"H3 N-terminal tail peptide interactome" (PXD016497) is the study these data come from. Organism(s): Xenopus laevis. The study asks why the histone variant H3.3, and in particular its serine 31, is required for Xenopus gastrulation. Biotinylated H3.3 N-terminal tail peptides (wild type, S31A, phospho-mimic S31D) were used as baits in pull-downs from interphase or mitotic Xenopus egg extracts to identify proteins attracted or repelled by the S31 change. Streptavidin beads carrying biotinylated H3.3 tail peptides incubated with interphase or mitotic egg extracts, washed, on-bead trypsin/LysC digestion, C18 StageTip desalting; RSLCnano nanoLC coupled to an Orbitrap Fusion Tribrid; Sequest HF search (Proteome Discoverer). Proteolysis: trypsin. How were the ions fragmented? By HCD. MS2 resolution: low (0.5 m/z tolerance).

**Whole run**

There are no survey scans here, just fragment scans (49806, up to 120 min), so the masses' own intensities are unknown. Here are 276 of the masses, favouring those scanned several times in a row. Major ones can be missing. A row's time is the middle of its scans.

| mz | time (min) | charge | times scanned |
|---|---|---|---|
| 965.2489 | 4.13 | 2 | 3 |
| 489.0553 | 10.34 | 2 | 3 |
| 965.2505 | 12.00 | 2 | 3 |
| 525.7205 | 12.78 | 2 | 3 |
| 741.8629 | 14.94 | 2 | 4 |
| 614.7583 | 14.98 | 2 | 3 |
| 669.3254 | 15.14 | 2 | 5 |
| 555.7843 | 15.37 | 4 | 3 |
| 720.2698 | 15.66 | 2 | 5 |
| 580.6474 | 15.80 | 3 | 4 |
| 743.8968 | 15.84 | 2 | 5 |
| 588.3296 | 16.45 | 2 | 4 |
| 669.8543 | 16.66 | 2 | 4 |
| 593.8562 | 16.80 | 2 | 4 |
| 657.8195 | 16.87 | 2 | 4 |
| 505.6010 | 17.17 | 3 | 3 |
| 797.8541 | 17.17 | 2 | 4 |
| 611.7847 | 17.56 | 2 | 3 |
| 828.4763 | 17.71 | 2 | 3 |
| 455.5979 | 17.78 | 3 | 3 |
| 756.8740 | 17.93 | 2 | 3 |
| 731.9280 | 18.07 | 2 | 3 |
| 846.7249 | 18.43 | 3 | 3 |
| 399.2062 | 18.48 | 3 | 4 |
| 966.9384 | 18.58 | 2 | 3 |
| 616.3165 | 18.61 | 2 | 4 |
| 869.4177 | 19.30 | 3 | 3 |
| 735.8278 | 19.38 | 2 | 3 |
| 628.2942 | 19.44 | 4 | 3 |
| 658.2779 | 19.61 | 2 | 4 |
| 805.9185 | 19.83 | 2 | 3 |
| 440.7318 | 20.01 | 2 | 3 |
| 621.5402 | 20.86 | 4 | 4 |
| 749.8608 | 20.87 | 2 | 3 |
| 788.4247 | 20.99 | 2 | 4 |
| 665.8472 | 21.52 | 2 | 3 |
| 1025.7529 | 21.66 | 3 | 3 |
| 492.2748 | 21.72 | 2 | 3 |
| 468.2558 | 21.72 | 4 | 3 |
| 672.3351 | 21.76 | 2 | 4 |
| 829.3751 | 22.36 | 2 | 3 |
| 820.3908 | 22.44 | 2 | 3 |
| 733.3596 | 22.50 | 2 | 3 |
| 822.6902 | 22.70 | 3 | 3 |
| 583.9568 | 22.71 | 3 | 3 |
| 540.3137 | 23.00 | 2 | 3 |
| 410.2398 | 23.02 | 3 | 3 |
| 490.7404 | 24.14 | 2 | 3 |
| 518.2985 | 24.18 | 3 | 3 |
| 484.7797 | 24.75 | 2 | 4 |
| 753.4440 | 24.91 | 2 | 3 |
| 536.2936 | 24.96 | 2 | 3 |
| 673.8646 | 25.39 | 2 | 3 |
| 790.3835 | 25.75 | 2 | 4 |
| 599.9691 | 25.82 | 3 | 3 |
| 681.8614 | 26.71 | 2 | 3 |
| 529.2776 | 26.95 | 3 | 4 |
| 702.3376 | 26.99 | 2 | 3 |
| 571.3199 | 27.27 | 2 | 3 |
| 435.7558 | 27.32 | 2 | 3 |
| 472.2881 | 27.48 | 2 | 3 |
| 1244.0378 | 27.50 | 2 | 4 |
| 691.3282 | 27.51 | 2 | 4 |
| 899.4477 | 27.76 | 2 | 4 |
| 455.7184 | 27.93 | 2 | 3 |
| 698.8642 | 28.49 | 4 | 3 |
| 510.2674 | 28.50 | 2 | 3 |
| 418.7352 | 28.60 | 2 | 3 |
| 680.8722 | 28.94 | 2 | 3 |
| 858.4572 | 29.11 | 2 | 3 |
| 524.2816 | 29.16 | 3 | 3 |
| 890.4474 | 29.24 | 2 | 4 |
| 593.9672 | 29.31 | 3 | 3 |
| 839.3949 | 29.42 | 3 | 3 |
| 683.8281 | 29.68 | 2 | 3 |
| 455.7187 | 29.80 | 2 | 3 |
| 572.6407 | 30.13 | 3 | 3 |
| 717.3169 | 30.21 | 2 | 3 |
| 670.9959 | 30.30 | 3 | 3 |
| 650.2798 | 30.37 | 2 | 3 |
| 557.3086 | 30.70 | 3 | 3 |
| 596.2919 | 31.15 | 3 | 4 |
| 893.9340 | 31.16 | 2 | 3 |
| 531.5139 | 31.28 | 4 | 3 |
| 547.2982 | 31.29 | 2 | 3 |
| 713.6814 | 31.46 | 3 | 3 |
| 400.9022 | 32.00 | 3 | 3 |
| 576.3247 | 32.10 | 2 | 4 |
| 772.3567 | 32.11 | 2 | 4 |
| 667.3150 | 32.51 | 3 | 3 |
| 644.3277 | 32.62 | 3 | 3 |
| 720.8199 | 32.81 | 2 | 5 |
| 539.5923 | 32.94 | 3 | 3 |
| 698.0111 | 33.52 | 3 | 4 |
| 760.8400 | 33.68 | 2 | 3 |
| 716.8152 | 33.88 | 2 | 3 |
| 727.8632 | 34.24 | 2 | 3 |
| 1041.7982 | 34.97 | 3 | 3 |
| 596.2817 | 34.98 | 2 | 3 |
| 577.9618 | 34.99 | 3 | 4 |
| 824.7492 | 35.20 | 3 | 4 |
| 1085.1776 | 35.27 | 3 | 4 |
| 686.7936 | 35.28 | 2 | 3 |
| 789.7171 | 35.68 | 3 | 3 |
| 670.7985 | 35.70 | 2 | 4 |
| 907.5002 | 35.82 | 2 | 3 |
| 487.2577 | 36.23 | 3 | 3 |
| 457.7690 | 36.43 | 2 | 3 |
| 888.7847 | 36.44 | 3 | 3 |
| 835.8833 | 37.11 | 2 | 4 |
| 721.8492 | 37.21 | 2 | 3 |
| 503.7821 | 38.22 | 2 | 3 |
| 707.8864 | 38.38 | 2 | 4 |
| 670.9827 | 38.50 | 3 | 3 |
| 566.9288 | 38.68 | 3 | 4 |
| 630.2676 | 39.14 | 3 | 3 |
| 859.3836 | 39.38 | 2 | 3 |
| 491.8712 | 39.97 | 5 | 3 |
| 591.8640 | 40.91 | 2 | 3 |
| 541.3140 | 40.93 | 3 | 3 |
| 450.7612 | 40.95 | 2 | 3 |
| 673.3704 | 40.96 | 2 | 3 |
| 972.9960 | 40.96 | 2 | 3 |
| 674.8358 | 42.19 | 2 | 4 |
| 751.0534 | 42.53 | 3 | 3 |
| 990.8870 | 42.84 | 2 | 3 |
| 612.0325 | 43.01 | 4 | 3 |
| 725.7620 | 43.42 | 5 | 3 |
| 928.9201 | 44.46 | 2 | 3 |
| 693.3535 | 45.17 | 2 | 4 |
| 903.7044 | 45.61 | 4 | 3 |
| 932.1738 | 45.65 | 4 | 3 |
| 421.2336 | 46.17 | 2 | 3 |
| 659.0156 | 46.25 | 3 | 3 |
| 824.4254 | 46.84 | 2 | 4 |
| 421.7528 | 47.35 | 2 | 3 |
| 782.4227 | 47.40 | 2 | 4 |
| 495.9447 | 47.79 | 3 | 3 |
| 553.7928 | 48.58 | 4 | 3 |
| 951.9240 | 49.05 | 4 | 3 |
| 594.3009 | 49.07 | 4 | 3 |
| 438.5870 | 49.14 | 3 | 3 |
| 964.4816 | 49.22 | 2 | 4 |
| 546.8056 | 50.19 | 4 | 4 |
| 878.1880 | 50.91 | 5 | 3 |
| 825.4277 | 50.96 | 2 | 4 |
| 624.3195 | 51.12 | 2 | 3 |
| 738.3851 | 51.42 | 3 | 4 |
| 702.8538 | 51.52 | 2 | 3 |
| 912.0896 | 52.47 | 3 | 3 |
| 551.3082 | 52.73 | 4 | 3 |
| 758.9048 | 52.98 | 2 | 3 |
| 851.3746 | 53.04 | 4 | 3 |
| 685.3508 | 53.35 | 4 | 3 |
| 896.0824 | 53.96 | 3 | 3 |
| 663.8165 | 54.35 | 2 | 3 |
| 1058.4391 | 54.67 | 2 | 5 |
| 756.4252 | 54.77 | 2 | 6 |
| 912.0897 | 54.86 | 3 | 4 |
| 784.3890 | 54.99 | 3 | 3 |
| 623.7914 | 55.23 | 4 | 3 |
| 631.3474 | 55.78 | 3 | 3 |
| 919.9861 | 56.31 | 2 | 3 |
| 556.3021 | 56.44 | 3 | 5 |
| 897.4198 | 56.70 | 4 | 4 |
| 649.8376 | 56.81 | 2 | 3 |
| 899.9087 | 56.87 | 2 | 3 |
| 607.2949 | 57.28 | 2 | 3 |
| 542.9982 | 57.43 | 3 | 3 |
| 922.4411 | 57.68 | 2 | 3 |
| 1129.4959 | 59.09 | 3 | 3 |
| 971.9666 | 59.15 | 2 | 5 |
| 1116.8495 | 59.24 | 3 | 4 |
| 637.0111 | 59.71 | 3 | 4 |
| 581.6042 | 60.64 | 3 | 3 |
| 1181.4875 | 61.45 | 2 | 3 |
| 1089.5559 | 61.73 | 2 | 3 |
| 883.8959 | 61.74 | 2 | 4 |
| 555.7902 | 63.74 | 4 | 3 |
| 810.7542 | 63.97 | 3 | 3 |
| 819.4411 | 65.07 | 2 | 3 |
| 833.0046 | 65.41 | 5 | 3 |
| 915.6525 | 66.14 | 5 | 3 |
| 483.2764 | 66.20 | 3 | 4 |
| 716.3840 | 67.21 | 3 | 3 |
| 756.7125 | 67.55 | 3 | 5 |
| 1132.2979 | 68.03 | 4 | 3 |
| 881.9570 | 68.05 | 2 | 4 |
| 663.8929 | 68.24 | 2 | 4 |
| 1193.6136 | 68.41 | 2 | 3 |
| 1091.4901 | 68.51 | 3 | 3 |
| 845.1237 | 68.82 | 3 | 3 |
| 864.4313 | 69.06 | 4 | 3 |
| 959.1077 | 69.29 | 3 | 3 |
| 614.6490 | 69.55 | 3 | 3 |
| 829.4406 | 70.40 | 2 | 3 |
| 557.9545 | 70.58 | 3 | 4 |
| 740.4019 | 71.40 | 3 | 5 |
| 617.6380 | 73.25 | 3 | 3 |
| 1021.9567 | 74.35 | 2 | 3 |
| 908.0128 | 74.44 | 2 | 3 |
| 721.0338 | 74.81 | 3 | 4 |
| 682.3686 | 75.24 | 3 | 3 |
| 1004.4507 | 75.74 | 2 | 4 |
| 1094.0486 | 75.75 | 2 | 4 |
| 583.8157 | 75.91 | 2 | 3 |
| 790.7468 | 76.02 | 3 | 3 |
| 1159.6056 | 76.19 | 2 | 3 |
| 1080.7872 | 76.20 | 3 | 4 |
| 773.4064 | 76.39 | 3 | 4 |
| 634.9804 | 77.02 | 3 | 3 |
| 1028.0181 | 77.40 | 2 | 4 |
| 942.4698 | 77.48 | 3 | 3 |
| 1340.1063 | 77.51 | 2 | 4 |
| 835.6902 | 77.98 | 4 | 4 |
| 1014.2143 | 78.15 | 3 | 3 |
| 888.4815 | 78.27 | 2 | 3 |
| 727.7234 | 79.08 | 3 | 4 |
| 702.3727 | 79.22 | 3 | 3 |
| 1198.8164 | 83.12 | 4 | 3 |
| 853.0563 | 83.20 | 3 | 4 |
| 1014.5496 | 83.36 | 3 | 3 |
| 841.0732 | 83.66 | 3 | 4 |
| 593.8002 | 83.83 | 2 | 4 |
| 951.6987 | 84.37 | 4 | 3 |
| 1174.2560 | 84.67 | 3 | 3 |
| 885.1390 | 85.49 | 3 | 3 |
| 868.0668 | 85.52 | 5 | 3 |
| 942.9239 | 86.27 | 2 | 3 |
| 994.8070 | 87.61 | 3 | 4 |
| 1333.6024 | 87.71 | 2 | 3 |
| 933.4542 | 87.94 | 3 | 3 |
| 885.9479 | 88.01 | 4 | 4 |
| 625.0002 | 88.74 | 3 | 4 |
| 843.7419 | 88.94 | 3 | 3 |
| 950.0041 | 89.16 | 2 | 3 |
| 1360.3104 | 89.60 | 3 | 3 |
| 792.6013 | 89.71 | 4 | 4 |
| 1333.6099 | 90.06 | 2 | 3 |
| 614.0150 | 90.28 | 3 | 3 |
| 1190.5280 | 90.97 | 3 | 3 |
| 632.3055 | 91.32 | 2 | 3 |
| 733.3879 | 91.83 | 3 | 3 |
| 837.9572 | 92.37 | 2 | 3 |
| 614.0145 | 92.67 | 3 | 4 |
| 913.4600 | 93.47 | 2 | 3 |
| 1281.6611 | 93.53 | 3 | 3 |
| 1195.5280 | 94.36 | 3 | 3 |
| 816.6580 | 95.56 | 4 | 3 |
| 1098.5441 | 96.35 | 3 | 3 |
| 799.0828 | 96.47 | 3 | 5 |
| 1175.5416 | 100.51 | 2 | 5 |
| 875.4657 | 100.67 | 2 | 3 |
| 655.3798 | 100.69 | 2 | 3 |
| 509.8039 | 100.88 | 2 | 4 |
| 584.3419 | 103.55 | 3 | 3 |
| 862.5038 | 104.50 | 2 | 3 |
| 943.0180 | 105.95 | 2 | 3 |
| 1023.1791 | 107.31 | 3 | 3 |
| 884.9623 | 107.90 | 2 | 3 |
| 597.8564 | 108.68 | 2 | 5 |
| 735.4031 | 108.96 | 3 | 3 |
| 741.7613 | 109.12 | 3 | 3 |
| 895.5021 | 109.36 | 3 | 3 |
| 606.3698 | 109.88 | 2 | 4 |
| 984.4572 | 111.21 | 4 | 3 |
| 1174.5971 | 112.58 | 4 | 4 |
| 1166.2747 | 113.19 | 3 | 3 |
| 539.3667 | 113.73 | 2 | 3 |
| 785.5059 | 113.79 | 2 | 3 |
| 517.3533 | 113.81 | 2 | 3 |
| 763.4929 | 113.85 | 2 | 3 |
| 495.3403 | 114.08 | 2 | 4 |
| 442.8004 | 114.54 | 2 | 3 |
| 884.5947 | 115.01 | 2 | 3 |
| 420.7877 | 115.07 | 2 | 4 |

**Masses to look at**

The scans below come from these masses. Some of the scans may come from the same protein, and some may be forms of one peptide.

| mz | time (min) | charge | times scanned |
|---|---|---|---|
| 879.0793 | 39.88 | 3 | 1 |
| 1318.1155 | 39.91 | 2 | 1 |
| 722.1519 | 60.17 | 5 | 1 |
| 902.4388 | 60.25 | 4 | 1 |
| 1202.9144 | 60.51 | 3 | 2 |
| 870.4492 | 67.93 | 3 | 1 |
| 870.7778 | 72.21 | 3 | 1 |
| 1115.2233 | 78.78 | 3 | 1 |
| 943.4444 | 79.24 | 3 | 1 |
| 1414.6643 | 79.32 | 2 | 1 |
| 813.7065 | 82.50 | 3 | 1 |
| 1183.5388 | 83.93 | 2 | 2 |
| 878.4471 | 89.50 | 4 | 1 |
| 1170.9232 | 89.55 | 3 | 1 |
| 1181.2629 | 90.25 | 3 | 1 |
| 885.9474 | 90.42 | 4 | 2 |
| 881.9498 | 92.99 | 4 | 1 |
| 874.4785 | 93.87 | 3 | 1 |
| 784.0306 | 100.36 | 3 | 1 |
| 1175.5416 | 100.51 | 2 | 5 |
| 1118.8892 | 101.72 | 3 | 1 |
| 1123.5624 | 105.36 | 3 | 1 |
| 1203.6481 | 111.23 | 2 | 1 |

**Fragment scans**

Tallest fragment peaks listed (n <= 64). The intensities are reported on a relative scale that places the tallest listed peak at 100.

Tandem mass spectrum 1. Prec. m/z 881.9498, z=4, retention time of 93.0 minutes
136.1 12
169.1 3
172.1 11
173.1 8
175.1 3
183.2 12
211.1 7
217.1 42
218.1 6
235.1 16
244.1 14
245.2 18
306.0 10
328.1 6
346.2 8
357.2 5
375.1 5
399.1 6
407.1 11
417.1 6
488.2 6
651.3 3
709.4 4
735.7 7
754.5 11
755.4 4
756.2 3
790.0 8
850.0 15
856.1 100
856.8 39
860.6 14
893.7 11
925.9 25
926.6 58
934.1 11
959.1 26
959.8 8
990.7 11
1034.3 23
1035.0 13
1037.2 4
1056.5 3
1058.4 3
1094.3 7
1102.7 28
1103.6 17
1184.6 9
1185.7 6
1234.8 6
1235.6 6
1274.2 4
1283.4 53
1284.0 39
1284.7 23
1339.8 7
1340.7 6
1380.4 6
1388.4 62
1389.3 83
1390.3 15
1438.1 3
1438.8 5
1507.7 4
ID: MITAAYVPLPTYHSLFPDSMTSTQPLFPSRR
Confidence: firm
Close rivals: none
From: RNA-binding protein 39 (rbm39.L, A0A8J0TUF5)
Matched peaks: immonium Y at 136.1; y1 at 175.1; a2 at 217.1; b2 at 245.2; b3-18 at 328.1; b3 at 346.2; b4-18 at 399.1; b4 at 417.1; b5 at 488.2; b6 at 651.3; y19^3+ at 735.7; y13^2+ at 754.5; y20^3+ at 790.0; y22^3+ at 856.1; y15^2+ at 860.6; y23^3+ at 893.7; y24^3+ or y16-17^2+ at 925.9; y16^2+ at 934.1; y25^3+ at 959.1; y17^2+ at 990.7; y18^2+ at 1034.3; y19^2+ at 1102.7; y21^2+ at 1234.8; y22-18^2+ at 1274.2; y22^2+ at 1283.4; y23^2+ at 1339.8; y24^2+ at 1388.4; y25^2+ at 1438.1; y13 at 1507.7

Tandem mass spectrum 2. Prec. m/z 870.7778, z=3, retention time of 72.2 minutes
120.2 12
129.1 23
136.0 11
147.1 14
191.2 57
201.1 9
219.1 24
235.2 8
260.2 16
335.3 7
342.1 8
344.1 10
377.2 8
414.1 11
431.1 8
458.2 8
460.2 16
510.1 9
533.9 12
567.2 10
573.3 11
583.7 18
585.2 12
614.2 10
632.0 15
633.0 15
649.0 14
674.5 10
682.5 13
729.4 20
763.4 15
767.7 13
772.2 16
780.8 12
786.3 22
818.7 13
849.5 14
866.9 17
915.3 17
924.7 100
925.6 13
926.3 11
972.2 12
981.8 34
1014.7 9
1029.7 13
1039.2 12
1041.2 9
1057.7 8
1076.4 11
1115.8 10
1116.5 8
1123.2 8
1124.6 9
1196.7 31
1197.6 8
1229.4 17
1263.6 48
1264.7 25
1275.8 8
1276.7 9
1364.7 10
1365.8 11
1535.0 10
ID: AFSGGNDNPTN(+0.98)GLTPHQSQILSLIK
Confidence: good
Close rivals: none
From: Replication protein A 32 kDa subunit-A (rpa2-a, Q6IP18)
Matched peaks: immonium F at 120.2; y1-18 at 129.1; y1 at 147.1; a2 at 191.2; b2-18 at 201.1; b2 at 219.1; y2 at 260.2; a4 at 335.3; y4 at 460.2; b12^2+ at 567.2; y5 at 573.3; y17^2+ at 924.7; y18^2+ at 981.8; y9 at 1029.7; y19^2+ at 1039.2; b11 at 1076.4; y21^2+ at 1124.6; y23^2+ at 1196.7; y11 at 1263.6; y11 13C at 1264.7; y12 at 1364.7; y14 at 1535.0

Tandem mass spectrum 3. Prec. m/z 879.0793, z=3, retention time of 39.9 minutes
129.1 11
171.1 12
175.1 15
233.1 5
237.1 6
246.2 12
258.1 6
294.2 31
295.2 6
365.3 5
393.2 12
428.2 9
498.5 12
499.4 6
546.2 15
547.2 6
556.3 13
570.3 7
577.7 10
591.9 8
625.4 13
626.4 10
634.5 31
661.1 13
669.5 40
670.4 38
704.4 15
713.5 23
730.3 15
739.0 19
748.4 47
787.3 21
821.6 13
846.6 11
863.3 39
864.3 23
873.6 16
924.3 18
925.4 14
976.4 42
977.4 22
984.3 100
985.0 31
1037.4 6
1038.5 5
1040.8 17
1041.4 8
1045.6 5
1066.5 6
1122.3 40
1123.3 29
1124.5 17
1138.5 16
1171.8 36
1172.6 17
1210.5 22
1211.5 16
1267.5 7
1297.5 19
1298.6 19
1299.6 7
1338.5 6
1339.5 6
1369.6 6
ID: VGHVTERTDASNASSFLDSDELER
Confidence: firm
Close rivals: none
From: RNA-binding protein 39 (rbm39.L, A0A8J0TUF5)
Matched peaks: a2 at 129.1; y1 at 175.1; b3 at 294.2; a4 at 365.3; b4 at 393.2; b9^2+ at 498.5; y4 at 546.2; y4 13C at 547.2; b11^2+ at 577.7; b17^3+ at 591.9; b12-18^2+ at 625.4; b12^2+ at 634.5; y5 or b13-18^2+ at 661.1; b13^2+ at 669.5; b14-18^2+ at 704.4; b14^2+ at 713.5; y6-18 at 730.3; y6 at 748.4; y7 at 863.3; y7 13C at 864.3; y8 at 976.4; b20^2+ at 1045.6; b10 at 1066.5; y20^2+ at 1122.3; y21^2+ at 1171.8; y10 at 1210.5; y10 13C at 1211.5; b12 at 1267.5; y11 at 1297.5; y11 13C at 1298.6; b13 at 1338.5; b13 13C at 1339.5

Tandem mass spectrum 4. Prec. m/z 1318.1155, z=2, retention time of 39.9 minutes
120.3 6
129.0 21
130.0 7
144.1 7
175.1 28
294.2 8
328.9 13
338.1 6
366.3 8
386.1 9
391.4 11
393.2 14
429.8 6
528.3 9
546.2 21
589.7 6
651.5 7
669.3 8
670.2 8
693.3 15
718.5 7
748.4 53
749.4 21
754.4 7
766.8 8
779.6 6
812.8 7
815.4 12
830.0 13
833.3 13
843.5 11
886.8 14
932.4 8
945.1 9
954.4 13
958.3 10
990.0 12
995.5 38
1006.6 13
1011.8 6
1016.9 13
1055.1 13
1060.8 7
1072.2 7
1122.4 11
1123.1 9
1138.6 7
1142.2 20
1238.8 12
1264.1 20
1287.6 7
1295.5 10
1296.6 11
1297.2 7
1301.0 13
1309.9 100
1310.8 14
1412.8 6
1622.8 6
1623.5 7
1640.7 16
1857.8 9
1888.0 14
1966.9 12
Same neutral mass as scan 3, in a different charge state and at about the same time. The peaks in common include scan 3's b3, b4, y1, y4, y6 and y20^2+.
ID: VGHVTERTDASNASSFLDSDELER
Confidence: firm
Close rivals: none
From: RNA-binding protein 39 (rbm39.L, A0A8J0TUF5)
Matched peaks: immonium F at 120.3; a2 at 129.0; y1 at 175.1; b3 at 294.2; b4 at 393.2; y4-18 at 528.3; y4 at 546.2; y6 at 748.4; y6 13C at 749.4; b7 at 779.6; y8-18 at 958.3; b9 at 995.5; y20^2+ at 1122.4; y15-18 at 1622.8; y15 at 1640.7; b18 at 1888.0

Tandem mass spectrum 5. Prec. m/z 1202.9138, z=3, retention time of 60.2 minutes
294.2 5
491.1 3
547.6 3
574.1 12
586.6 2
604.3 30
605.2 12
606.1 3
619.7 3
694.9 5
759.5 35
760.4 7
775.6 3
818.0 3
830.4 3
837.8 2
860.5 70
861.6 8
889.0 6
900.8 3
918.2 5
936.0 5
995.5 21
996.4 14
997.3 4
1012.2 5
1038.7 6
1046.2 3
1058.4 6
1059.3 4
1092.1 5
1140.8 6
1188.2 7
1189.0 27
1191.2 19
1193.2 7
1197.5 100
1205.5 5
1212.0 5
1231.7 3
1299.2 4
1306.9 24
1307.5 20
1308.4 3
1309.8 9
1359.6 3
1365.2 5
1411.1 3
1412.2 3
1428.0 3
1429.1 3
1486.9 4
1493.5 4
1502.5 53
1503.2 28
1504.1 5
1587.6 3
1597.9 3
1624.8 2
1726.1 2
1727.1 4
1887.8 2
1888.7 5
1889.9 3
Against scan 4, the neutral mass is about 971.50 Da heavier. Shared peaks include that scan's b3, b9 and b18.
ID: VGHVTERTDASNASSFLDSDELERTGIDLGTTGR
Confidence: good
Close rivals: none
From: RNA-binding protein 39 (rbm39.L, A0A8J0TUF5)
Matched peaks: b3 at 294.2; y5 at 491.1; y11^2+ at 574.1; y6 at 604.3; y13^2+ at 694.9; y14^2+ at 759.5; b16^2+ at 830.4; y16^2+ at 860.5; y17^2+ at 918.2; b9 at 995.5; b9 13C at 996.4; y25^2+ at 1306.9; b25^2+ at 1359.6; b28^2+ at 1502.5; y32^2+ at 1726.1; b18 at 1887.8

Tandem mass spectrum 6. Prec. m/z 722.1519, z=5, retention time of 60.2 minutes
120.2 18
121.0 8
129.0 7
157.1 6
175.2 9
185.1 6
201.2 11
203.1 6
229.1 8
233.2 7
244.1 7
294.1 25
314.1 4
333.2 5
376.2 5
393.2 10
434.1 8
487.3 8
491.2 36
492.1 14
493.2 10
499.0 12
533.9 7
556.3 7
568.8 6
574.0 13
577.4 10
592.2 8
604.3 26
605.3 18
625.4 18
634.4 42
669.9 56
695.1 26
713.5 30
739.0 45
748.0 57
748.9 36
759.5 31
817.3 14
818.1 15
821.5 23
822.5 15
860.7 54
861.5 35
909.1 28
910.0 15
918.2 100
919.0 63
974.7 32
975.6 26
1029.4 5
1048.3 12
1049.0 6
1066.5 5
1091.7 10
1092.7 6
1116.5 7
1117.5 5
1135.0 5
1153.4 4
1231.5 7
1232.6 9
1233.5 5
Same neutral mass as scan 5, at another charge and at about the same time. The peaks in common include that scan's b3, y5, y6, y11^2+, y13^2+, y14^2+, y16^2+ and y17^2+.
ID: VGHVTERTDASNASSFLDSDELERTGIDLGTTGR
Confidence: firm
Close rivals: none
From: RNA-binding protein 39 (rbm39.L, A0A8J0TUF5)
Matched peaks: immonium F at 120.2; a2 at 129.0; y1 at 175.2; b3 at 294.1; y3 at 333.2; b4 at 393.2; y4 at 434.1; y5 at 491.2; y5 13C at 492.1; b10^2+ at 533.9; y11^2+ at 574.0; b11^2+ at 577.4; y6 at 604.3; b12^2+ at 634.4; b13^2+ at 669.9; y13^2+ at 695.1; b14^2+ at 713.5; y14^2+ at 759.5; b16-18^2+ or b23^3+ at 821.5; y16^2+ at 860.7; y17-18^2+ at 909.1; y17^2+ at 918.2; y18^2+ at 974.7; y19^2+ at 1048.3; b10 at 1066.5; y20^2+ at 1091.7; y21^2+ at 1135.0; b11 at 1153.4

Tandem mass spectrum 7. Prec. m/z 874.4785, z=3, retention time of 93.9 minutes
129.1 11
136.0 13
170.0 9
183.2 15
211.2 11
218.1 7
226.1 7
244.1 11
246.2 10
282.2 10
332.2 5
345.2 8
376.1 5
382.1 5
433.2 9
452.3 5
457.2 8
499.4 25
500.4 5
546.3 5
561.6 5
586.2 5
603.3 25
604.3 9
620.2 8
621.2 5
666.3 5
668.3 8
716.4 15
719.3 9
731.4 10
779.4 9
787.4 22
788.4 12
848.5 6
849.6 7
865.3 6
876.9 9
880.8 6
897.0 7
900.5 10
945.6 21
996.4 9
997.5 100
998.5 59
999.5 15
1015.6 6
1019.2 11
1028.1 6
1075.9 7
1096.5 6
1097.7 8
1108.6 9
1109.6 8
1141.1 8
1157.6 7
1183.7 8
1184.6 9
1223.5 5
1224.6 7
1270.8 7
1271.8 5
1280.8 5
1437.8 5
ID: SKGIAYVEFLDQSSVPLAIGLTGQK
Confidence: firm
Close rivals: none
From: RNA-binding protein 39 (rbm39.L, A0A8J0TUF5)
Matched peaks: y1-18 at 129.1; immonium Y at 136.0; y3 at 332.2; y4 at 433.2; b5 at 457.2; y10^2+ at 499.4; y5 at 546.3; y6-17 at 586.2; y6 at 603.3; y6 13C at 604.3; b6 at 620.2; y7 at 716.4; b7 at 719.3; y8 at 787.4; y8 13C at 788.4; b8 at 848.5; y9 at 900.5; y10 at 997.5; y10 13C at 998.5; y11 at 1096.5; b10 at 1108.6; y12 at 1183.7; b11 at 1223.5; y13 at 1270.8; y13 13C at 1271.8

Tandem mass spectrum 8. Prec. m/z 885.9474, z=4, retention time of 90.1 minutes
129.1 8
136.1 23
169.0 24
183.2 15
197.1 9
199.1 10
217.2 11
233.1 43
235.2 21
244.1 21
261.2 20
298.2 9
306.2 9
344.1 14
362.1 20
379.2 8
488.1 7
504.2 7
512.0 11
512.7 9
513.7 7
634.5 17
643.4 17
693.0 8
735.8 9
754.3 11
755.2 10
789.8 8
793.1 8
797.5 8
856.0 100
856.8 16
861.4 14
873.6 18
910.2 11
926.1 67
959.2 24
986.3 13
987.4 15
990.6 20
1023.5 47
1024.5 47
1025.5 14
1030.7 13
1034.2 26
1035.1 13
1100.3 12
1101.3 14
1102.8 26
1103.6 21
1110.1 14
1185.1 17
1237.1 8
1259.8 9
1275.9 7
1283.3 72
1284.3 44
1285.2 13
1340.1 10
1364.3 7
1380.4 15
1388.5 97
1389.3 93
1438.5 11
Against scan 1, this peptide measures about 15.99 Da heavier. The peaks in common include that scan's y17^2+, y18^2+, y19^2+, y20^3+, y22^2+, y22^3+, y23^2+ and y24^2+. Moved by the same mass: that scan's b2 to 261.2, b3 to 362.1, b5 to 504.2.
ID: M(+15.99)ITAAYVPLPTYHSLFPDSMTSTQPLFPSRR
Confidence: good
Close rivals: none
From: RNA-binding protein 39 (rbm39.L, A0A8J0TUF5)
Matched peaks: immonium Y at 136.1; a2 at 233.1; b2 at 261.2; b3-18 at 344.1; b3 at 362.1; b5 at 504.2; y20^3+ at 789.8; y22^3+ at 856.0; y24^3+ at 926.1; y17^2+ at 990.6; y18^2+ at 1034.2; y19^2+ at 1102.8; y22^2+ at 1283.3; y23^2+ at 1340.1; y24^2+ at 1388.5

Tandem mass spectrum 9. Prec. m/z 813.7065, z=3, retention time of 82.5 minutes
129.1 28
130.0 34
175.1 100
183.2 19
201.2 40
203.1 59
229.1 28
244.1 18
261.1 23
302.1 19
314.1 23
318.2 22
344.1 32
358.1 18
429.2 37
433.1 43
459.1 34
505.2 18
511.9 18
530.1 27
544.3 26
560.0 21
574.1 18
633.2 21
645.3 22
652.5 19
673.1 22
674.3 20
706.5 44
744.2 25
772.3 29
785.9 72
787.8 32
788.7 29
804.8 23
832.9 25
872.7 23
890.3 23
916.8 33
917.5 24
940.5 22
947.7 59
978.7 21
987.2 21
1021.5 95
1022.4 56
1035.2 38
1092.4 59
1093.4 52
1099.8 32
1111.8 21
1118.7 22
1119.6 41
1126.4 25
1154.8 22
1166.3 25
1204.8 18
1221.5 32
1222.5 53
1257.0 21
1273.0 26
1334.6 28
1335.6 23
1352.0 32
ID: MADDIDIEAMLEAPYQKDENK
Confidence: firm
Close rivals: none
From: RNA-binding protein 39 (rbm39.L, A0A8J0TUF5)
Matched peaks: y1-18 at 129.1; y1-17 at 130.0; a2 at 175.1; b2 at 203.1; y2-17 at 244.1; y2 at 261.1; b4 at 433.1; y4 at 505.2; b10-18^2+ at 544.3; y5 or a6 at 633.2; y15^2+ at 890.3; y16^2+ at 947.7; y8 at 1021.5; y8 13C at 1022.4; y9 at 1092.4; y9 13C at 1093.4; y20^2+ at 1154.8; y10 at 1221.5; y11 at 1334.6; y11 13C at 1335.6

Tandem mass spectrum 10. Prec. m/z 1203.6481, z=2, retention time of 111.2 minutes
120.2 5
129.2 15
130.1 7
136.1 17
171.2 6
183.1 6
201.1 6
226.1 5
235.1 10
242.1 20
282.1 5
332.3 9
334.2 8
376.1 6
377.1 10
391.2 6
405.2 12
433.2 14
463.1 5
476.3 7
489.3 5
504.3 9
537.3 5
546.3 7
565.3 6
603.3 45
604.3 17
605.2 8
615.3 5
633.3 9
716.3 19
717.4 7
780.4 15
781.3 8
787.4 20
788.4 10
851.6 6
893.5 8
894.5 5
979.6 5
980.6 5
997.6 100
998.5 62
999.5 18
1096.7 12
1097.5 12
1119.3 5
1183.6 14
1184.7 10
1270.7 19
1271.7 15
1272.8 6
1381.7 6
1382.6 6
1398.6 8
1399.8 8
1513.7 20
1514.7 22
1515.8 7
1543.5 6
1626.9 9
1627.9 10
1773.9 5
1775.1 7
Against scan 7, the neutral mass is about 215.13 Da lighter. Recurring here: scan 7's y5, y6, y7, y8, y10, y11, y12 and y13. Shifted by that mass: scan 7's b5 to 242.1 (b3 here), b6 to 405.2 (b4 here), b7 to 504.3 (b5 here), b8 to 633.3 (b6 here), b10 to 893.5 (b8 here).
ID: GIAYVEFLDQSSVPLAIGLTGQK
Confidence: firm
Close rivals: none
From: RNA-binding protein 39 (rbm39.L, A0A8J0TUF5)
Matched peaks: immonium F at 120.2; immonium Y at 136.1; b2 at 171.2; b3 at 242.1; y3 at 332.3; a4 at 377.1; b4 at 405.2; y4 at 433.2; a5 at 476.3; b5 at 504.3; y5 at 546.3; y6 at 603.3; y6 13C at 604.3; b6-18 at 615.3; b6 at 633.3; y7 at 716.3; y7 13C at 717.4; b7 at 780.4; b7 13C at 781.3; y8 at 787.4; y8 13C at 788.4; b8 at 893.5; b8 13C at 894.5; y10-18 at 979.6; y10 at 997.6; y10 13C at 998.5; y11 at 1096.7; y12 at 1183.6; y12 13C at 1184.7; y13 at 1270.7; y13 13C at 1271.7; y14 at 1398.6; y15 at 1513.7; y15 13C at 1514.7; y16 at 1626.9; y16 13C at 1627.9; y17 at 1773.9; y17 13C at 1775.1

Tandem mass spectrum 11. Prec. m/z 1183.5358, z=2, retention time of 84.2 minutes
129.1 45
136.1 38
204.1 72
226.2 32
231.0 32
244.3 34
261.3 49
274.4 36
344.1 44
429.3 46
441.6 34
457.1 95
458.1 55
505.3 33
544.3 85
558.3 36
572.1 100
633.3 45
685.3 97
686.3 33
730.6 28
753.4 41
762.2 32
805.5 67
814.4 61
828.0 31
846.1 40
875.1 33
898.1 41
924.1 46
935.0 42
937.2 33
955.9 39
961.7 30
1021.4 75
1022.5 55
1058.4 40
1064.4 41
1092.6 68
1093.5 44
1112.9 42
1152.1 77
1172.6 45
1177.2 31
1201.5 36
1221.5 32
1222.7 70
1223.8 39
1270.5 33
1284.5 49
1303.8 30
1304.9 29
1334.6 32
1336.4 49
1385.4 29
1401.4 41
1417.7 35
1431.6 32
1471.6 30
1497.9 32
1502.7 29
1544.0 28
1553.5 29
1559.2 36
Relative to scan 9, the neutral mass is about 73.04 Da lighter. Recurring here: that scan's y2, y4, y8, y9, y10 and y11.
ID: (+42.01)-ADDIDIEAM(+15.99)LEAPYQKDENK
Confidence: firm
Close rivals: none
From: RNA-binding protein 39 (rbm39.L, A0A8J0TUF5)
Matched peaks: y1-18 at 129.1; immonium Y at 136.1; y2 at 261.3; b3 at 344.1; b4 at 457.1; y4 at 505.3; b5 at 572.1; y5 at 633.3; b6 at 685.3; b6 13C at 686.3; b7 at 814.4; y15^2+ at 898.1; y8 at 1021.4; y8 13C at 1022.5; y9 at 1092.6; y9 13C at 1093.5; y10 at 1221.5; y11 at 1334.6

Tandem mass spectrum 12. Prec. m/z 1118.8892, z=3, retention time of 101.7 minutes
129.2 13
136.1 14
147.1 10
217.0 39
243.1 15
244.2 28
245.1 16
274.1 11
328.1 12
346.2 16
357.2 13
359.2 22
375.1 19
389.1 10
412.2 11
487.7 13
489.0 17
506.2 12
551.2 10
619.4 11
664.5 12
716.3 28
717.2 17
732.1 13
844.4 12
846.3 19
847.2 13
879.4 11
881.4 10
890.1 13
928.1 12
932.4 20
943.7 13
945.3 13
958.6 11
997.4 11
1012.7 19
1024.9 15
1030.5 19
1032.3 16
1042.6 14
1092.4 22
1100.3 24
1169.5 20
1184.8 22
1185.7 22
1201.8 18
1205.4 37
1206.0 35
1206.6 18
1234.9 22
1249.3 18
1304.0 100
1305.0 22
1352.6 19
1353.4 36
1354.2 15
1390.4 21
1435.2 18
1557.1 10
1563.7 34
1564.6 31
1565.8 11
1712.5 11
ID: MITAAYVPVPTYHSLFPDSMTSTQPLFPSR
Confidence: good
Close rivals: none
From: a variant or close relative of RNA-binding protein 39 (rbm39.L, A0A8J0TUF5)
Matched peaks: immonium Y at 136.1; a2 at 217.0; y2-18 at 244.2; b3-18 at 328.1; b3 at 346.2; y3 at 359.2; a4 at 389.1; y4 at 506.2; y5 at 619.4; y6 at 716.3; y6 13C at 717.2; y7 at 844.4; y8 or b17^2+ at 945.3; y18^2+ at 1024.9; b22^2+ at 1206.0; y24^2+ at 1352.6; y14 at 1563.7; y14 13C at 1564.6

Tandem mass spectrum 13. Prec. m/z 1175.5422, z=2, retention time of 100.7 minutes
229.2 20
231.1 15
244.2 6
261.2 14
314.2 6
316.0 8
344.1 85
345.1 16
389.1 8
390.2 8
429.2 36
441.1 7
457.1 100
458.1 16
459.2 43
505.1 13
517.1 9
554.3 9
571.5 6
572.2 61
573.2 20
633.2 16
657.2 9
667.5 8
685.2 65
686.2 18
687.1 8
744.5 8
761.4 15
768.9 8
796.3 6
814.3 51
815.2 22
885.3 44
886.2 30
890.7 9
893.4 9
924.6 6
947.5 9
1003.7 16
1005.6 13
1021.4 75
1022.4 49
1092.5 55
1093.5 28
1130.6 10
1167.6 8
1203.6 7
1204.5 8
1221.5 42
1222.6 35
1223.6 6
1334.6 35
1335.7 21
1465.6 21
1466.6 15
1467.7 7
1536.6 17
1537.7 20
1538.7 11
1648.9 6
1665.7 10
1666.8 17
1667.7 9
Compared with scan 11, this peptide measures about 15.99 Da lighter. Shared peaks include that scan's b7, y2, y4, y5, y8, y9, y10 and y11.
ID: (+42.01)-ADDIDIEAMLEAPYQKDENK
Confidence: firm
Close rivals: none
From: RNA-binding protein 39 (rbm39.L, A0A8J0TUF5)
Matched peaks: y2-17 at 244.2; y2 at 261.2; a3 at 316.0; b3 at 344.1; y3 at 390.2; a4 at 429.2; b4 at 457.1; b4 13C at 458.1; y4 at 505.1; b5-18 at 554.3; b5 at 572.2; b5 13C at 573.2; y5 at 633.2; a6 at 657.2; b6 at 685.2; b6 13C at 686.2; y6 at 761.4; y13^2+ at 768.9; b7-18 at 796.3; b7 at 814.3; b7 13C at 815.2; b8 at 885.3; b8 13C at 886.2; y7 at 924.6; y16^2+ at 947.5; y8 at 1021.4; y8 13C at 1022.4; y9 at 1092.5; y9 13C at 1093.5; y10-18 at 1203.6; y10-17 at 1204.5; y10 at 1221.5; y10 13C at 1222.6; y11 at 1334.6; y11 13C at 1335.7; y12 at 1465.6; y12 13C at 1466.6; y13 at 1536.6; y13 13C at 1537.7; y14 at 1665.7

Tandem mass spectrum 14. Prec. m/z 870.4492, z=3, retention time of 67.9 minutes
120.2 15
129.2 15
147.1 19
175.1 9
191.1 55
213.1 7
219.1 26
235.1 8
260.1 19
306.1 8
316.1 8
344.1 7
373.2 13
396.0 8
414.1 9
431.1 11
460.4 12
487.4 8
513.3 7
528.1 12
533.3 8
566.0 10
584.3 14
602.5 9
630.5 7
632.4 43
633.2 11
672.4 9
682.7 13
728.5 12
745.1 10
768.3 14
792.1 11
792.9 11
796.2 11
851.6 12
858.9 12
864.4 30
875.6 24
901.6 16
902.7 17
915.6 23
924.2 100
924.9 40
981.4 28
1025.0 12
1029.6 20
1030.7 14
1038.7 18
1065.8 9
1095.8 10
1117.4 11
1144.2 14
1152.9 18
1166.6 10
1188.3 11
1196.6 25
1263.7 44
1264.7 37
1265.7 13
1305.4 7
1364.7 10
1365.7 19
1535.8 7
Relative to scan 2, this peptide measures about 0.99 Da lighter. The peaks in common include scan 2's y2, y4, y9, y11, y12, y17^2+, y18^2+ and y23^2+.
ID: AFSGGNDNPTNGLTPHQSQILSLIK
Confidence: firm
Close rivals: none
From: Replication protein A 32 kDa subunit-A (rpa2-a, Q6IP18)
Matched peaks: y1 at 147.1; a2 at 191.1; b2 at 219.1; y2 at 260.1; b3 at 306.1; y6^2+ at 344.1; y3 at 373.2; y4 at 460.4; y16^3+ or y10^2+ at 584.3; y11^2+ at 632.4; y12^2+ at 682.7; y14^2+ at 768.3; prec-18^3+ at 864.4; y16^2+ at 875.6; y8 at 901.6; y17^2+ at 924.2; y18^2+ at 981.4; y9 at 1029.6; y9 13C at 1030.7; y19^2+ at 1038.7; y20^2+ at 1095.8; y22^2+ at 1152.9; y10 or b23-18^2+ at 1166.6; y23^2+ at 1196.6; y11 at 1263.7; y11 13C at 1264.7; y12 at 1364.7

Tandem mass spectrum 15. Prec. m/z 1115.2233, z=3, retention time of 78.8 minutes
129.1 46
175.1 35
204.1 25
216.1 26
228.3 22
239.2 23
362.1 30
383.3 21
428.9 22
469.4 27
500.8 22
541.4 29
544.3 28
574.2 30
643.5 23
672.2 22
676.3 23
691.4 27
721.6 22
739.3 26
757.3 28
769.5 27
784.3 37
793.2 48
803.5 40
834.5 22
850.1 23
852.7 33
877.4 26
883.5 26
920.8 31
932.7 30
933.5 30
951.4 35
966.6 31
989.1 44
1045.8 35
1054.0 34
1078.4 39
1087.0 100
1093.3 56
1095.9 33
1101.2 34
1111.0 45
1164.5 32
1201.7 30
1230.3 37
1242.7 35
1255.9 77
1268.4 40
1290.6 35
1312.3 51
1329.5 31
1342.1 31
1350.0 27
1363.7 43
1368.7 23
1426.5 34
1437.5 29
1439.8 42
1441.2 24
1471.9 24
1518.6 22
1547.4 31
ID: YSEIDIILLKGDVEEDEAVPDSEQDIRPR
Confidence: good
Close rivals: none
From: Transportin-1 (tnpo1.L, A0A974I5D0)
Matched peaks: y1 at 175.1; y8^2+ at 500.8; y4 at 541.4; b13-18^2+ or b6 at 721.6; y6 at 784.3; b7 at 834.5; y25^3+ at 951.4; y26^3+ at 989.1; y19^2+ at 1078.4; y22^2+ at 1255.9; y23^2+ at 1312.3; y24^2+ at 1368.7; y25^2+ at 1426.5; y27^2+ at 1547.4

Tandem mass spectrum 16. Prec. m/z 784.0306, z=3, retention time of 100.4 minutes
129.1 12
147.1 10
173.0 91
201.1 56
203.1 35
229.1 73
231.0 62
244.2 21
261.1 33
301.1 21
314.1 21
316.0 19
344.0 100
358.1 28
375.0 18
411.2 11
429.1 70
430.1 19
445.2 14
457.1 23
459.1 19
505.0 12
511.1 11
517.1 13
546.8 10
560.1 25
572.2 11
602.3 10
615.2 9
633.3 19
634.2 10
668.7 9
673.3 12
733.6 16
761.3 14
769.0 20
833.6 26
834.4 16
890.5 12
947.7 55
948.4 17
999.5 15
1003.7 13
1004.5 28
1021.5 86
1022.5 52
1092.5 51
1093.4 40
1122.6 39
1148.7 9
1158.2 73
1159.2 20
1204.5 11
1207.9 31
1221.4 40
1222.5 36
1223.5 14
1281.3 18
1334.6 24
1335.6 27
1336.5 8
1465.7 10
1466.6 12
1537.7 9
Same neutral mass as scan 13, at another charge and at about the same time. Shared peaks include that scan's y6, y8, y9, y10, y11, y12, y13^2+ and y16^2+.
ID: (+42.01)-ADDIDIEAMLEAPYQKDENK
Confidence: firm
Close rivals: none
From: RNA-binding protein 39 (rbm39.L, A0A8J0TUF5)
Matched peaks: y1-18 at 129.1; y1 at 147.1; a2 at 201.1; b2 at 229.1; y2-17 or y4-18^2+ at 244.2; y2 at 261.1; a3 at 316.0; b3 at 344.0; b4 at 457.1; y9^2+ at 546.8; b5 at 572.2; y10-18^2+ at 602.3; y5-18 at 615.2; y5 at 633.3; y5 13C at 634.2; y12^2+ at 733.6; y6 at 761.3; y13^2+ at 769.0; y14^2+ at 833.6; y16^2+ at 947.7; y8 at 1021.5; y8 13C at 1022.5; y9 at 1092.5; y9 13C at 1093.4; y10 at 1221.4; y10 13C at 1222.5; y11 at 1334.6; y12 at 1465.7

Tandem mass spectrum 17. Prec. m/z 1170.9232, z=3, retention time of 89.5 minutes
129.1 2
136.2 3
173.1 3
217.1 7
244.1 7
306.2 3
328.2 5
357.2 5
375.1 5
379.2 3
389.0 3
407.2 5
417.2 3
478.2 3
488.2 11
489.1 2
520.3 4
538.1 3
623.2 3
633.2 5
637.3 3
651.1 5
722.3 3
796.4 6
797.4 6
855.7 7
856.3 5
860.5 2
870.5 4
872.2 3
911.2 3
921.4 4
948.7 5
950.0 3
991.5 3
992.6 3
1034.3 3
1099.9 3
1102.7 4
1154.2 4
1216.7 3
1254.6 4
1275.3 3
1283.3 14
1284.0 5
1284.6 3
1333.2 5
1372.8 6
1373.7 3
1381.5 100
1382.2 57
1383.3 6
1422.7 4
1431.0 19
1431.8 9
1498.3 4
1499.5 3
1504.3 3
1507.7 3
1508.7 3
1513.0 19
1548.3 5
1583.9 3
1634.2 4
ID: MITAAYVPVPTYHSLFPDSMTSTQPLFPSRR
Confidence: good
Close rivals: none
From: a variant or close relative of RNA-binding protein 39 (rbm39.L, A0A8J0TUF5)
Matched peaks: immonium Y at 136.2; a2 at 217.1; b3-18 at 328.2; b4 at 417.2; b5 at 488.2; b5 13C at 489.1; b6-18 at 633.2; y15^2+ at 860.5; y18^2+ at 1034.3; y22^2+ at 1283.3; y24^2+ at 1381.5; y25^2+ at 1431.0; y13 at 1507.7; y13 13C at 1508.7

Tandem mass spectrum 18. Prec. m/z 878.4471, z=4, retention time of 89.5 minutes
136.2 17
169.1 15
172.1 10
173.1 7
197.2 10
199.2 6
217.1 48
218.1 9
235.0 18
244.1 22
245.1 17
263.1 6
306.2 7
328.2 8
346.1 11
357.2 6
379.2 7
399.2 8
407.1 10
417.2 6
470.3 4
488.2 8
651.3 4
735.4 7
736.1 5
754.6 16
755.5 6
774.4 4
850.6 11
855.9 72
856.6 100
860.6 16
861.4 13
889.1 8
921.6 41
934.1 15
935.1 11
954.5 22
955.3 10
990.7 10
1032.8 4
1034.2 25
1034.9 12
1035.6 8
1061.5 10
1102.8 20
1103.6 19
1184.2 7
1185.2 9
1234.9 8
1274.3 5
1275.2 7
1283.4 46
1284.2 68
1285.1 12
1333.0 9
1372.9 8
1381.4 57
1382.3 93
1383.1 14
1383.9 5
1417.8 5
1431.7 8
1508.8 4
The same neutral mass as scan 17, at another charge and at about the same time. Shared peaks include scan 17's b4, b5, y15^2+, y18^2+, y22^2+ and y24^2+.
ID: MITAAYVPVPTYHSLFPDSMTSTQPLFPSRR
Confidence: firm
Close rivals: none
From: a variant or close relative of RNA-binding protein 39 (rbm39.L, A0A8J0TUF5)
Matched peaks: immonium Y at 136.2; a2 at 217.1; b3-18 at 328.2; b3 at 346.1; b4-18 at 399.2; b4 at 417.2; b5-18 at 470.3; b5 at 488.2; b6 at 651.3; y19^3+ at 735.4; y13^2+ at 754.6; y22^3+ at 855.9; y15^2+ at 860.6; y23^3+ at 889.1; y24^3+ at 921.6; y16^2+ at 934.1; y25^3+ at 954.5; y17^2+ at 990.7; y18^2+ at 1034.2; y19^2+ or b20-18^2+ at 1102.8; y20^2+ at 1184.2; y21^2+ at 1234.9; y22-18^2+ at 1274.3; y22^2+ at 1283.4; y23^2+ at 1333.0; y24^2+ at 1381.4

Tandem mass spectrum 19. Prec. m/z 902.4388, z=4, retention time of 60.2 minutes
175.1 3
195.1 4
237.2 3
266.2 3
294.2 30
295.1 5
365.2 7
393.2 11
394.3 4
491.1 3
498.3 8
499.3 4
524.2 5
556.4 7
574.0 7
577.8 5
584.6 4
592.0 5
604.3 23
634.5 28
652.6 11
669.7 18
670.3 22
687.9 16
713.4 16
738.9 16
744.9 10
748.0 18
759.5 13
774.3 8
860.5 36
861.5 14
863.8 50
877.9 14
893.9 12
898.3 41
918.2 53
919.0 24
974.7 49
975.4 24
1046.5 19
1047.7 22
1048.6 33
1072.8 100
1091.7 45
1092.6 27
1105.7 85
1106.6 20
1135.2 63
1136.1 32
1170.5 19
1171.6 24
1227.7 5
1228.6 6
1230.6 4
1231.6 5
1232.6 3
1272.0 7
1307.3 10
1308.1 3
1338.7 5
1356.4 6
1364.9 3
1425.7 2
The same neutral mass as scan 6, at another charge and at about the same time. The peaks in common include scan 6's y6, y11^2+, y14^2+, y16^2+, y17^2+, y18^2+, y20^2+ and y21^2+.
ID: VGHVTERTDASNASSFLDSDELERTGIDLGTTGR
Confidence: firm
Close rivals: none
From: RNA-binding protein 39 (rbm39.L, A0A8J0TUF5)
Matched peaks: y1 at 175.1; a3 at 266.2; b3 at 294.2; a4 at 365.2; b4 at 393.2; y5 at 491.1; b9^2+ at 498.3; y11^2+ at 574.0; y6 at 604.3; b12^2+ at 634.5; b13^2+ at 670.3; b14^2+ at 713.4; b15-18^2+ at 748.0; y14^2+ at 759.5; y16^2+ at 860.5; b17-18^2+ at 877.9; prec-18^4+ at 898.3; y17^2+ at 918.2; y18^2+ at 974.7; y20^2+ at 1091.7; y31^3+ at 1105.7; y21^2+ at 1135.2; y22^2+ at 1170.5; y23^2+ at 1227.7; b13 at 1338.7; b14 at 1425.7

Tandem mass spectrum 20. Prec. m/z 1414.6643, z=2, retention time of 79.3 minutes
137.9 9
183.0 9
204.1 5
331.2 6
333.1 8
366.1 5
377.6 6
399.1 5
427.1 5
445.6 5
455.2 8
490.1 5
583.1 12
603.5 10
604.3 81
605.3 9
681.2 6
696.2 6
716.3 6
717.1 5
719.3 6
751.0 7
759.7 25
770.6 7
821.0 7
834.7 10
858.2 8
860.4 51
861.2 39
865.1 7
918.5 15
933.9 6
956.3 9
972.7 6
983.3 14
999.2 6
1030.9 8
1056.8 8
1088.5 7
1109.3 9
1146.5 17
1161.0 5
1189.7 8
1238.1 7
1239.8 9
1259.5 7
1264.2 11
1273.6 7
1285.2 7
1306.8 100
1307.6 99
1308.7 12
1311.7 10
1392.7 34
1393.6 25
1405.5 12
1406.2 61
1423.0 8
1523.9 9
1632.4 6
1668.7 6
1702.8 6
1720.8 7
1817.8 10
Relative to scan 5, the neutral mass is about 778.41 Da lighter. Recurring here: that scan's y6, y14^2+, y16^2+ and y25^2+. Moved by the same mass: scan 5's b18 to 1109.3 (b11 here).
ID: TDASNASSFLDSDELERTGIDLGTTGR
Confidence: good
Close rivals: none
From: RNA-binding protein 39 (rbm39.L, A0A8J0TUF5)
Matched peaks: y3 at 333.1; y6 at 604.3; y6 13C at 605.3; b8-18 at 716.3; y7 at 719.3; y14^2+ at 759.7; y16^2+ at 860.4; b11 at 1109.3; y11 at 1146.5; y25^2+ at 1306.8; b13 at 1311.7; prec-18^2+ at 1405.5; y16-17 at 1702.8; y17-17 at 1817.8

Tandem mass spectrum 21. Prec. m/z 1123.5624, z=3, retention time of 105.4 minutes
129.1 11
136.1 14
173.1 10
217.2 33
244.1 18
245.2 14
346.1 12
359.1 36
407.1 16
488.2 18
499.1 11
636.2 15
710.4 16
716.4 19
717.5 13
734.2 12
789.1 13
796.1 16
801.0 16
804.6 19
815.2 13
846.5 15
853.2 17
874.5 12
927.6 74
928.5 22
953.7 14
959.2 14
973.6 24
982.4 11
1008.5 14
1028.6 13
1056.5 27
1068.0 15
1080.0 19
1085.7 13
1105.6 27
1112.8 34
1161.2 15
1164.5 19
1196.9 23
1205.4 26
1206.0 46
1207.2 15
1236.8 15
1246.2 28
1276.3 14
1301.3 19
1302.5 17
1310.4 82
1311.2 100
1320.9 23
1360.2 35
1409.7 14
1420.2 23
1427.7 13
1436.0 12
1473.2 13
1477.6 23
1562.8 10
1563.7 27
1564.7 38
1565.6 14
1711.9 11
Compared with scan 1, the neutral mass is about 156.10 Da lighter. Shared peaks include that scan's b3 and b5. Shifted by that mass, divided by the ion's charge: scan 1's y22^2+ to 1205.4 (y21^2+ here), y24^2+ to 1310.4 (y23^2+ here), y25^2+ to 1360.2 (y24^2+ here).
ID: MITAAYVPLPTYHSLFPDSMTSTQPLFPSR
Confidence: good
Close rivals: none
From: RNA-binding protein 39 (rbm39.L, A0A8J0TUF5)
Matched peaks: immonium Y at 136.1; a2 at 217.2; y2-18 at 244.1; b3 at 346.1; y3 at 359.1; b5 at 488.2; y6 at 716.4; y13^2+ at 734.2; y27^3+ at 1008.5; y29^3+ at 1080.0; y21^2+ at 1205.4; y23-18^2+ at 1301.3; y23^2+ at 1310.4; y24^2+ at 1360.2; y28^2+ at 1562.8; y14 at 1563.7

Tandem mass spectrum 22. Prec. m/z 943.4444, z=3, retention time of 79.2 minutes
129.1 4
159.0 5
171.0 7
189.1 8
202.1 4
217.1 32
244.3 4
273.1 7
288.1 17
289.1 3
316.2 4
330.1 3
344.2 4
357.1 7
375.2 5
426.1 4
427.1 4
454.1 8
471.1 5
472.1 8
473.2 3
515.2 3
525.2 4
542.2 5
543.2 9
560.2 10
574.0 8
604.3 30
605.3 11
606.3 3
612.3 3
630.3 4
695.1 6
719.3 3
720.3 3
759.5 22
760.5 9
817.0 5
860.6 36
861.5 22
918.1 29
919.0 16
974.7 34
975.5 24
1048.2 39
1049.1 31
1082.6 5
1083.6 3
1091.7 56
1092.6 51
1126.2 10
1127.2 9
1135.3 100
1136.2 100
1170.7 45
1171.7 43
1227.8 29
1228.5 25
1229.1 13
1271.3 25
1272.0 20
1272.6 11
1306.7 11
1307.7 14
The same neutral mass as scan 20, at another charge and at about the same time. Recurring here: scan 20's y6, y7, y14^2+, y16^2+ and y25^2+.
ID: TDASNASSFLDSDELERTGIDLGTTGR
Confidence: firm
Close rivals: none
From: RNA-binding protein 39 (rbm39.L, A0A8J0TUF5)
Matched peaks: a2 at 189.1; b2 at 217.1; b3 at 288.1; y3-17 at 316.2; b4-18 at 357.1; b4 at 375.2; b5-18 at 471.1; b5-17 at 472.1; b6-18 at 542.2; b6-17 at 543.2; b6 at 560.2; y6 at 604.3; y6 13C at 605.3; b7-17 at 630.3; y13^2+ at 695.1; y7 at 719.3; y14^2+ at 759.5; y15^2+ at 817.0; y16^2+ at 860.6; y17^2+ at 918.1; y18^2+ at 974.7; y19^2+ at 1048.2; y20-18^2+ at 1082.6; y20^2+ at 1091.7; y21-18^2+ at 1126.2; y21^2+ at 1135.3; y22^2+ at 1170.7; y23^2+ at 1227.8; y24^2+ at 1271.3; y25^2+ at 1306.7

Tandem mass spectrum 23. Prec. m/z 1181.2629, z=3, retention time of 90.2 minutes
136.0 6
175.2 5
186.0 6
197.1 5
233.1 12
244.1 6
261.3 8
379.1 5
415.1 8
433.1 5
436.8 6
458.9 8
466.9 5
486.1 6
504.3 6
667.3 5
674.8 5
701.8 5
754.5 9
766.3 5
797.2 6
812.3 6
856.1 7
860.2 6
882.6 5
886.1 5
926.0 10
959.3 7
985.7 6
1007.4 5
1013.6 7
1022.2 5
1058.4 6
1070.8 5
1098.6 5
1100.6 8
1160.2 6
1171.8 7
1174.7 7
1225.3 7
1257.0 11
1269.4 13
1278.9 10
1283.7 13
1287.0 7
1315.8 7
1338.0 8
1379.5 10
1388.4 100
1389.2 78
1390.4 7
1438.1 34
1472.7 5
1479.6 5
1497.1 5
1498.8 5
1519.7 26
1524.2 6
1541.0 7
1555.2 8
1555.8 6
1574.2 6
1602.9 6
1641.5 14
ID: M(+15.99)ITAAYVPLPTYHSLFPDSMTSTQPLFPSRR with an M+1 precursor
Confidence: fair
Close rivals: M(+15.99)ITAAYVPLPTYHSLFPDSMTSTQ(+0.98)PLFPSRR [speculative]
Deamidation and a 13C precursor both add about 1 Da.
From: RNA-binding protein 39 (rbm39.L, A0A8J0TUF5)
Matched peaks (best match): immonium Y at 136.0; y1 at 175.2; a2 at 233.1; b2 at 261.3; b4-18 at 415.1; b4 at 433.1; y7^2+ at 436.8; b5 at 504.3; b6 at 667.3; y13^2+ at 754.5; b7 at 766.3; y24^3+ at 926.0; b11 at 1174.7; y24-18^2+ at 1379.5; y24^2+ at 1388.4; y25^2+ at 1438.1; y26^2+ at 1519.7; y27^2+ at 1555.2

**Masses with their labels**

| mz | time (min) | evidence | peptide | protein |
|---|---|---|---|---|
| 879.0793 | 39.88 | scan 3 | VGHVTERTDASNASSFLDSDELER | rbm39.L |
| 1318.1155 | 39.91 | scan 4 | VGHVTERTDASNASSFLDSDELER | rbm39.L |
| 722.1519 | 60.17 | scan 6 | VGHVTERTDASNASSFLDSDELERTGIDLGTTGR | rbm39.L |
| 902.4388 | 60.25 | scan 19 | VGHVTERTDASNASSFLDSDELERTGIDLGTTGR | rbm39.L |
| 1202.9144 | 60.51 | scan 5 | VGHVTERTDASNASSFLDSDELERTGIDLGTTGR | rbm39.L |
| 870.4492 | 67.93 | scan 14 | AFSGGNDNPTNGLTPHQSQILSLIK | rpa2-a |
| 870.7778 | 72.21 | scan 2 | AFSGGNDNPTN(+0.98)GLTPHQSQILSLIK | rpa2-a |
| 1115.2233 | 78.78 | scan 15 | YSEIDIILLKGDVEEDEAVPDSEQDIRPR | tnpo1.L |
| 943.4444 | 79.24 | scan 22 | TDASNASSFLDSDELERTGIDLGTTGR | rbm39.L |
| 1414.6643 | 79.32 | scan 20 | TDASNASSFLDSDELERTGIDLGTTGR | rbm39.L |
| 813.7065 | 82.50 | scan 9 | MADDIDIEAMLEAPYQKDENK | rbm39.L |
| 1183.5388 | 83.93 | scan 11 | (+42.01)-ADDIDIEAM(+15.99)LEAPYQKDENK | rbm39.L |
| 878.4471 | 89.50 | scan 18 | MITAAYVPVPTYHSLFPDSMTSTQPLFPSRR | a variant or close relative of rbm39.L |
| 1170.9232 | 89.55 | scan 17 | MITAAYVPVPTYHSLFPDSMTSTQPLFPSRR | a variant or close relative of rbm39.L |
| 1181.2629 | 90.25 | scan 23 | M(+15.99)ITAAYVPLPTYHSLFPDSMTSTQPLFPSRR with an M+1 precursor (uncertain) | rbm39.L |
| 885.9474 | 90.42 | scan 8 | M(+15.99)ITAAYVPLPTYHSLFPDSMTSTQPLFPSRR | rbm39.L |
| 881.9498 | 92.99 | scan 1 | MITAAYVPLPTYHSLFPDSMTSTQPLFPSRR | rbm39.L |
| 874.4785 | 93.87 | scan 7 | SKGIAYVEFLDQSSVPLAIGLTGQK | rbm39.L |
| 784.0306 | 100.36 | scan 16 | (+42.01)-ADDIDIEAMLEAPYQKDENK | rbm39.L |
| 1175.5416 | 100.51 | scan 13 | (+42.01)-ADDIDIEAMLEAPYQKDENK | rbm39.L |
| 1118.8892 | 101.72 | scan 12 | MITAAYVPVPTYHSLFPDSMTSTQPLFPSR | a variant or close relative of rbm39.L |
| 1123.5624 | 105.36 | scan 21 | MITAAYVPLPTYHSLFPDSMTSTQPLFPSR | rbm39.L |
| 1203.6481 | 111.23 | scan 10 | GIAYVEFLDQSSVPLAIGLTGQK | rbm39.L |

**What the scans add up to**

- Scans 1, 3, 4, 5, 6, 7, 8, 9, 10, 11, 12, 13, 16, 17, 18, 19, 20, 21, 22 and 23: 11 peptides of RNA-binding protein 39 (rbm39.L, A0A8J0TUF5) or of its close relatives.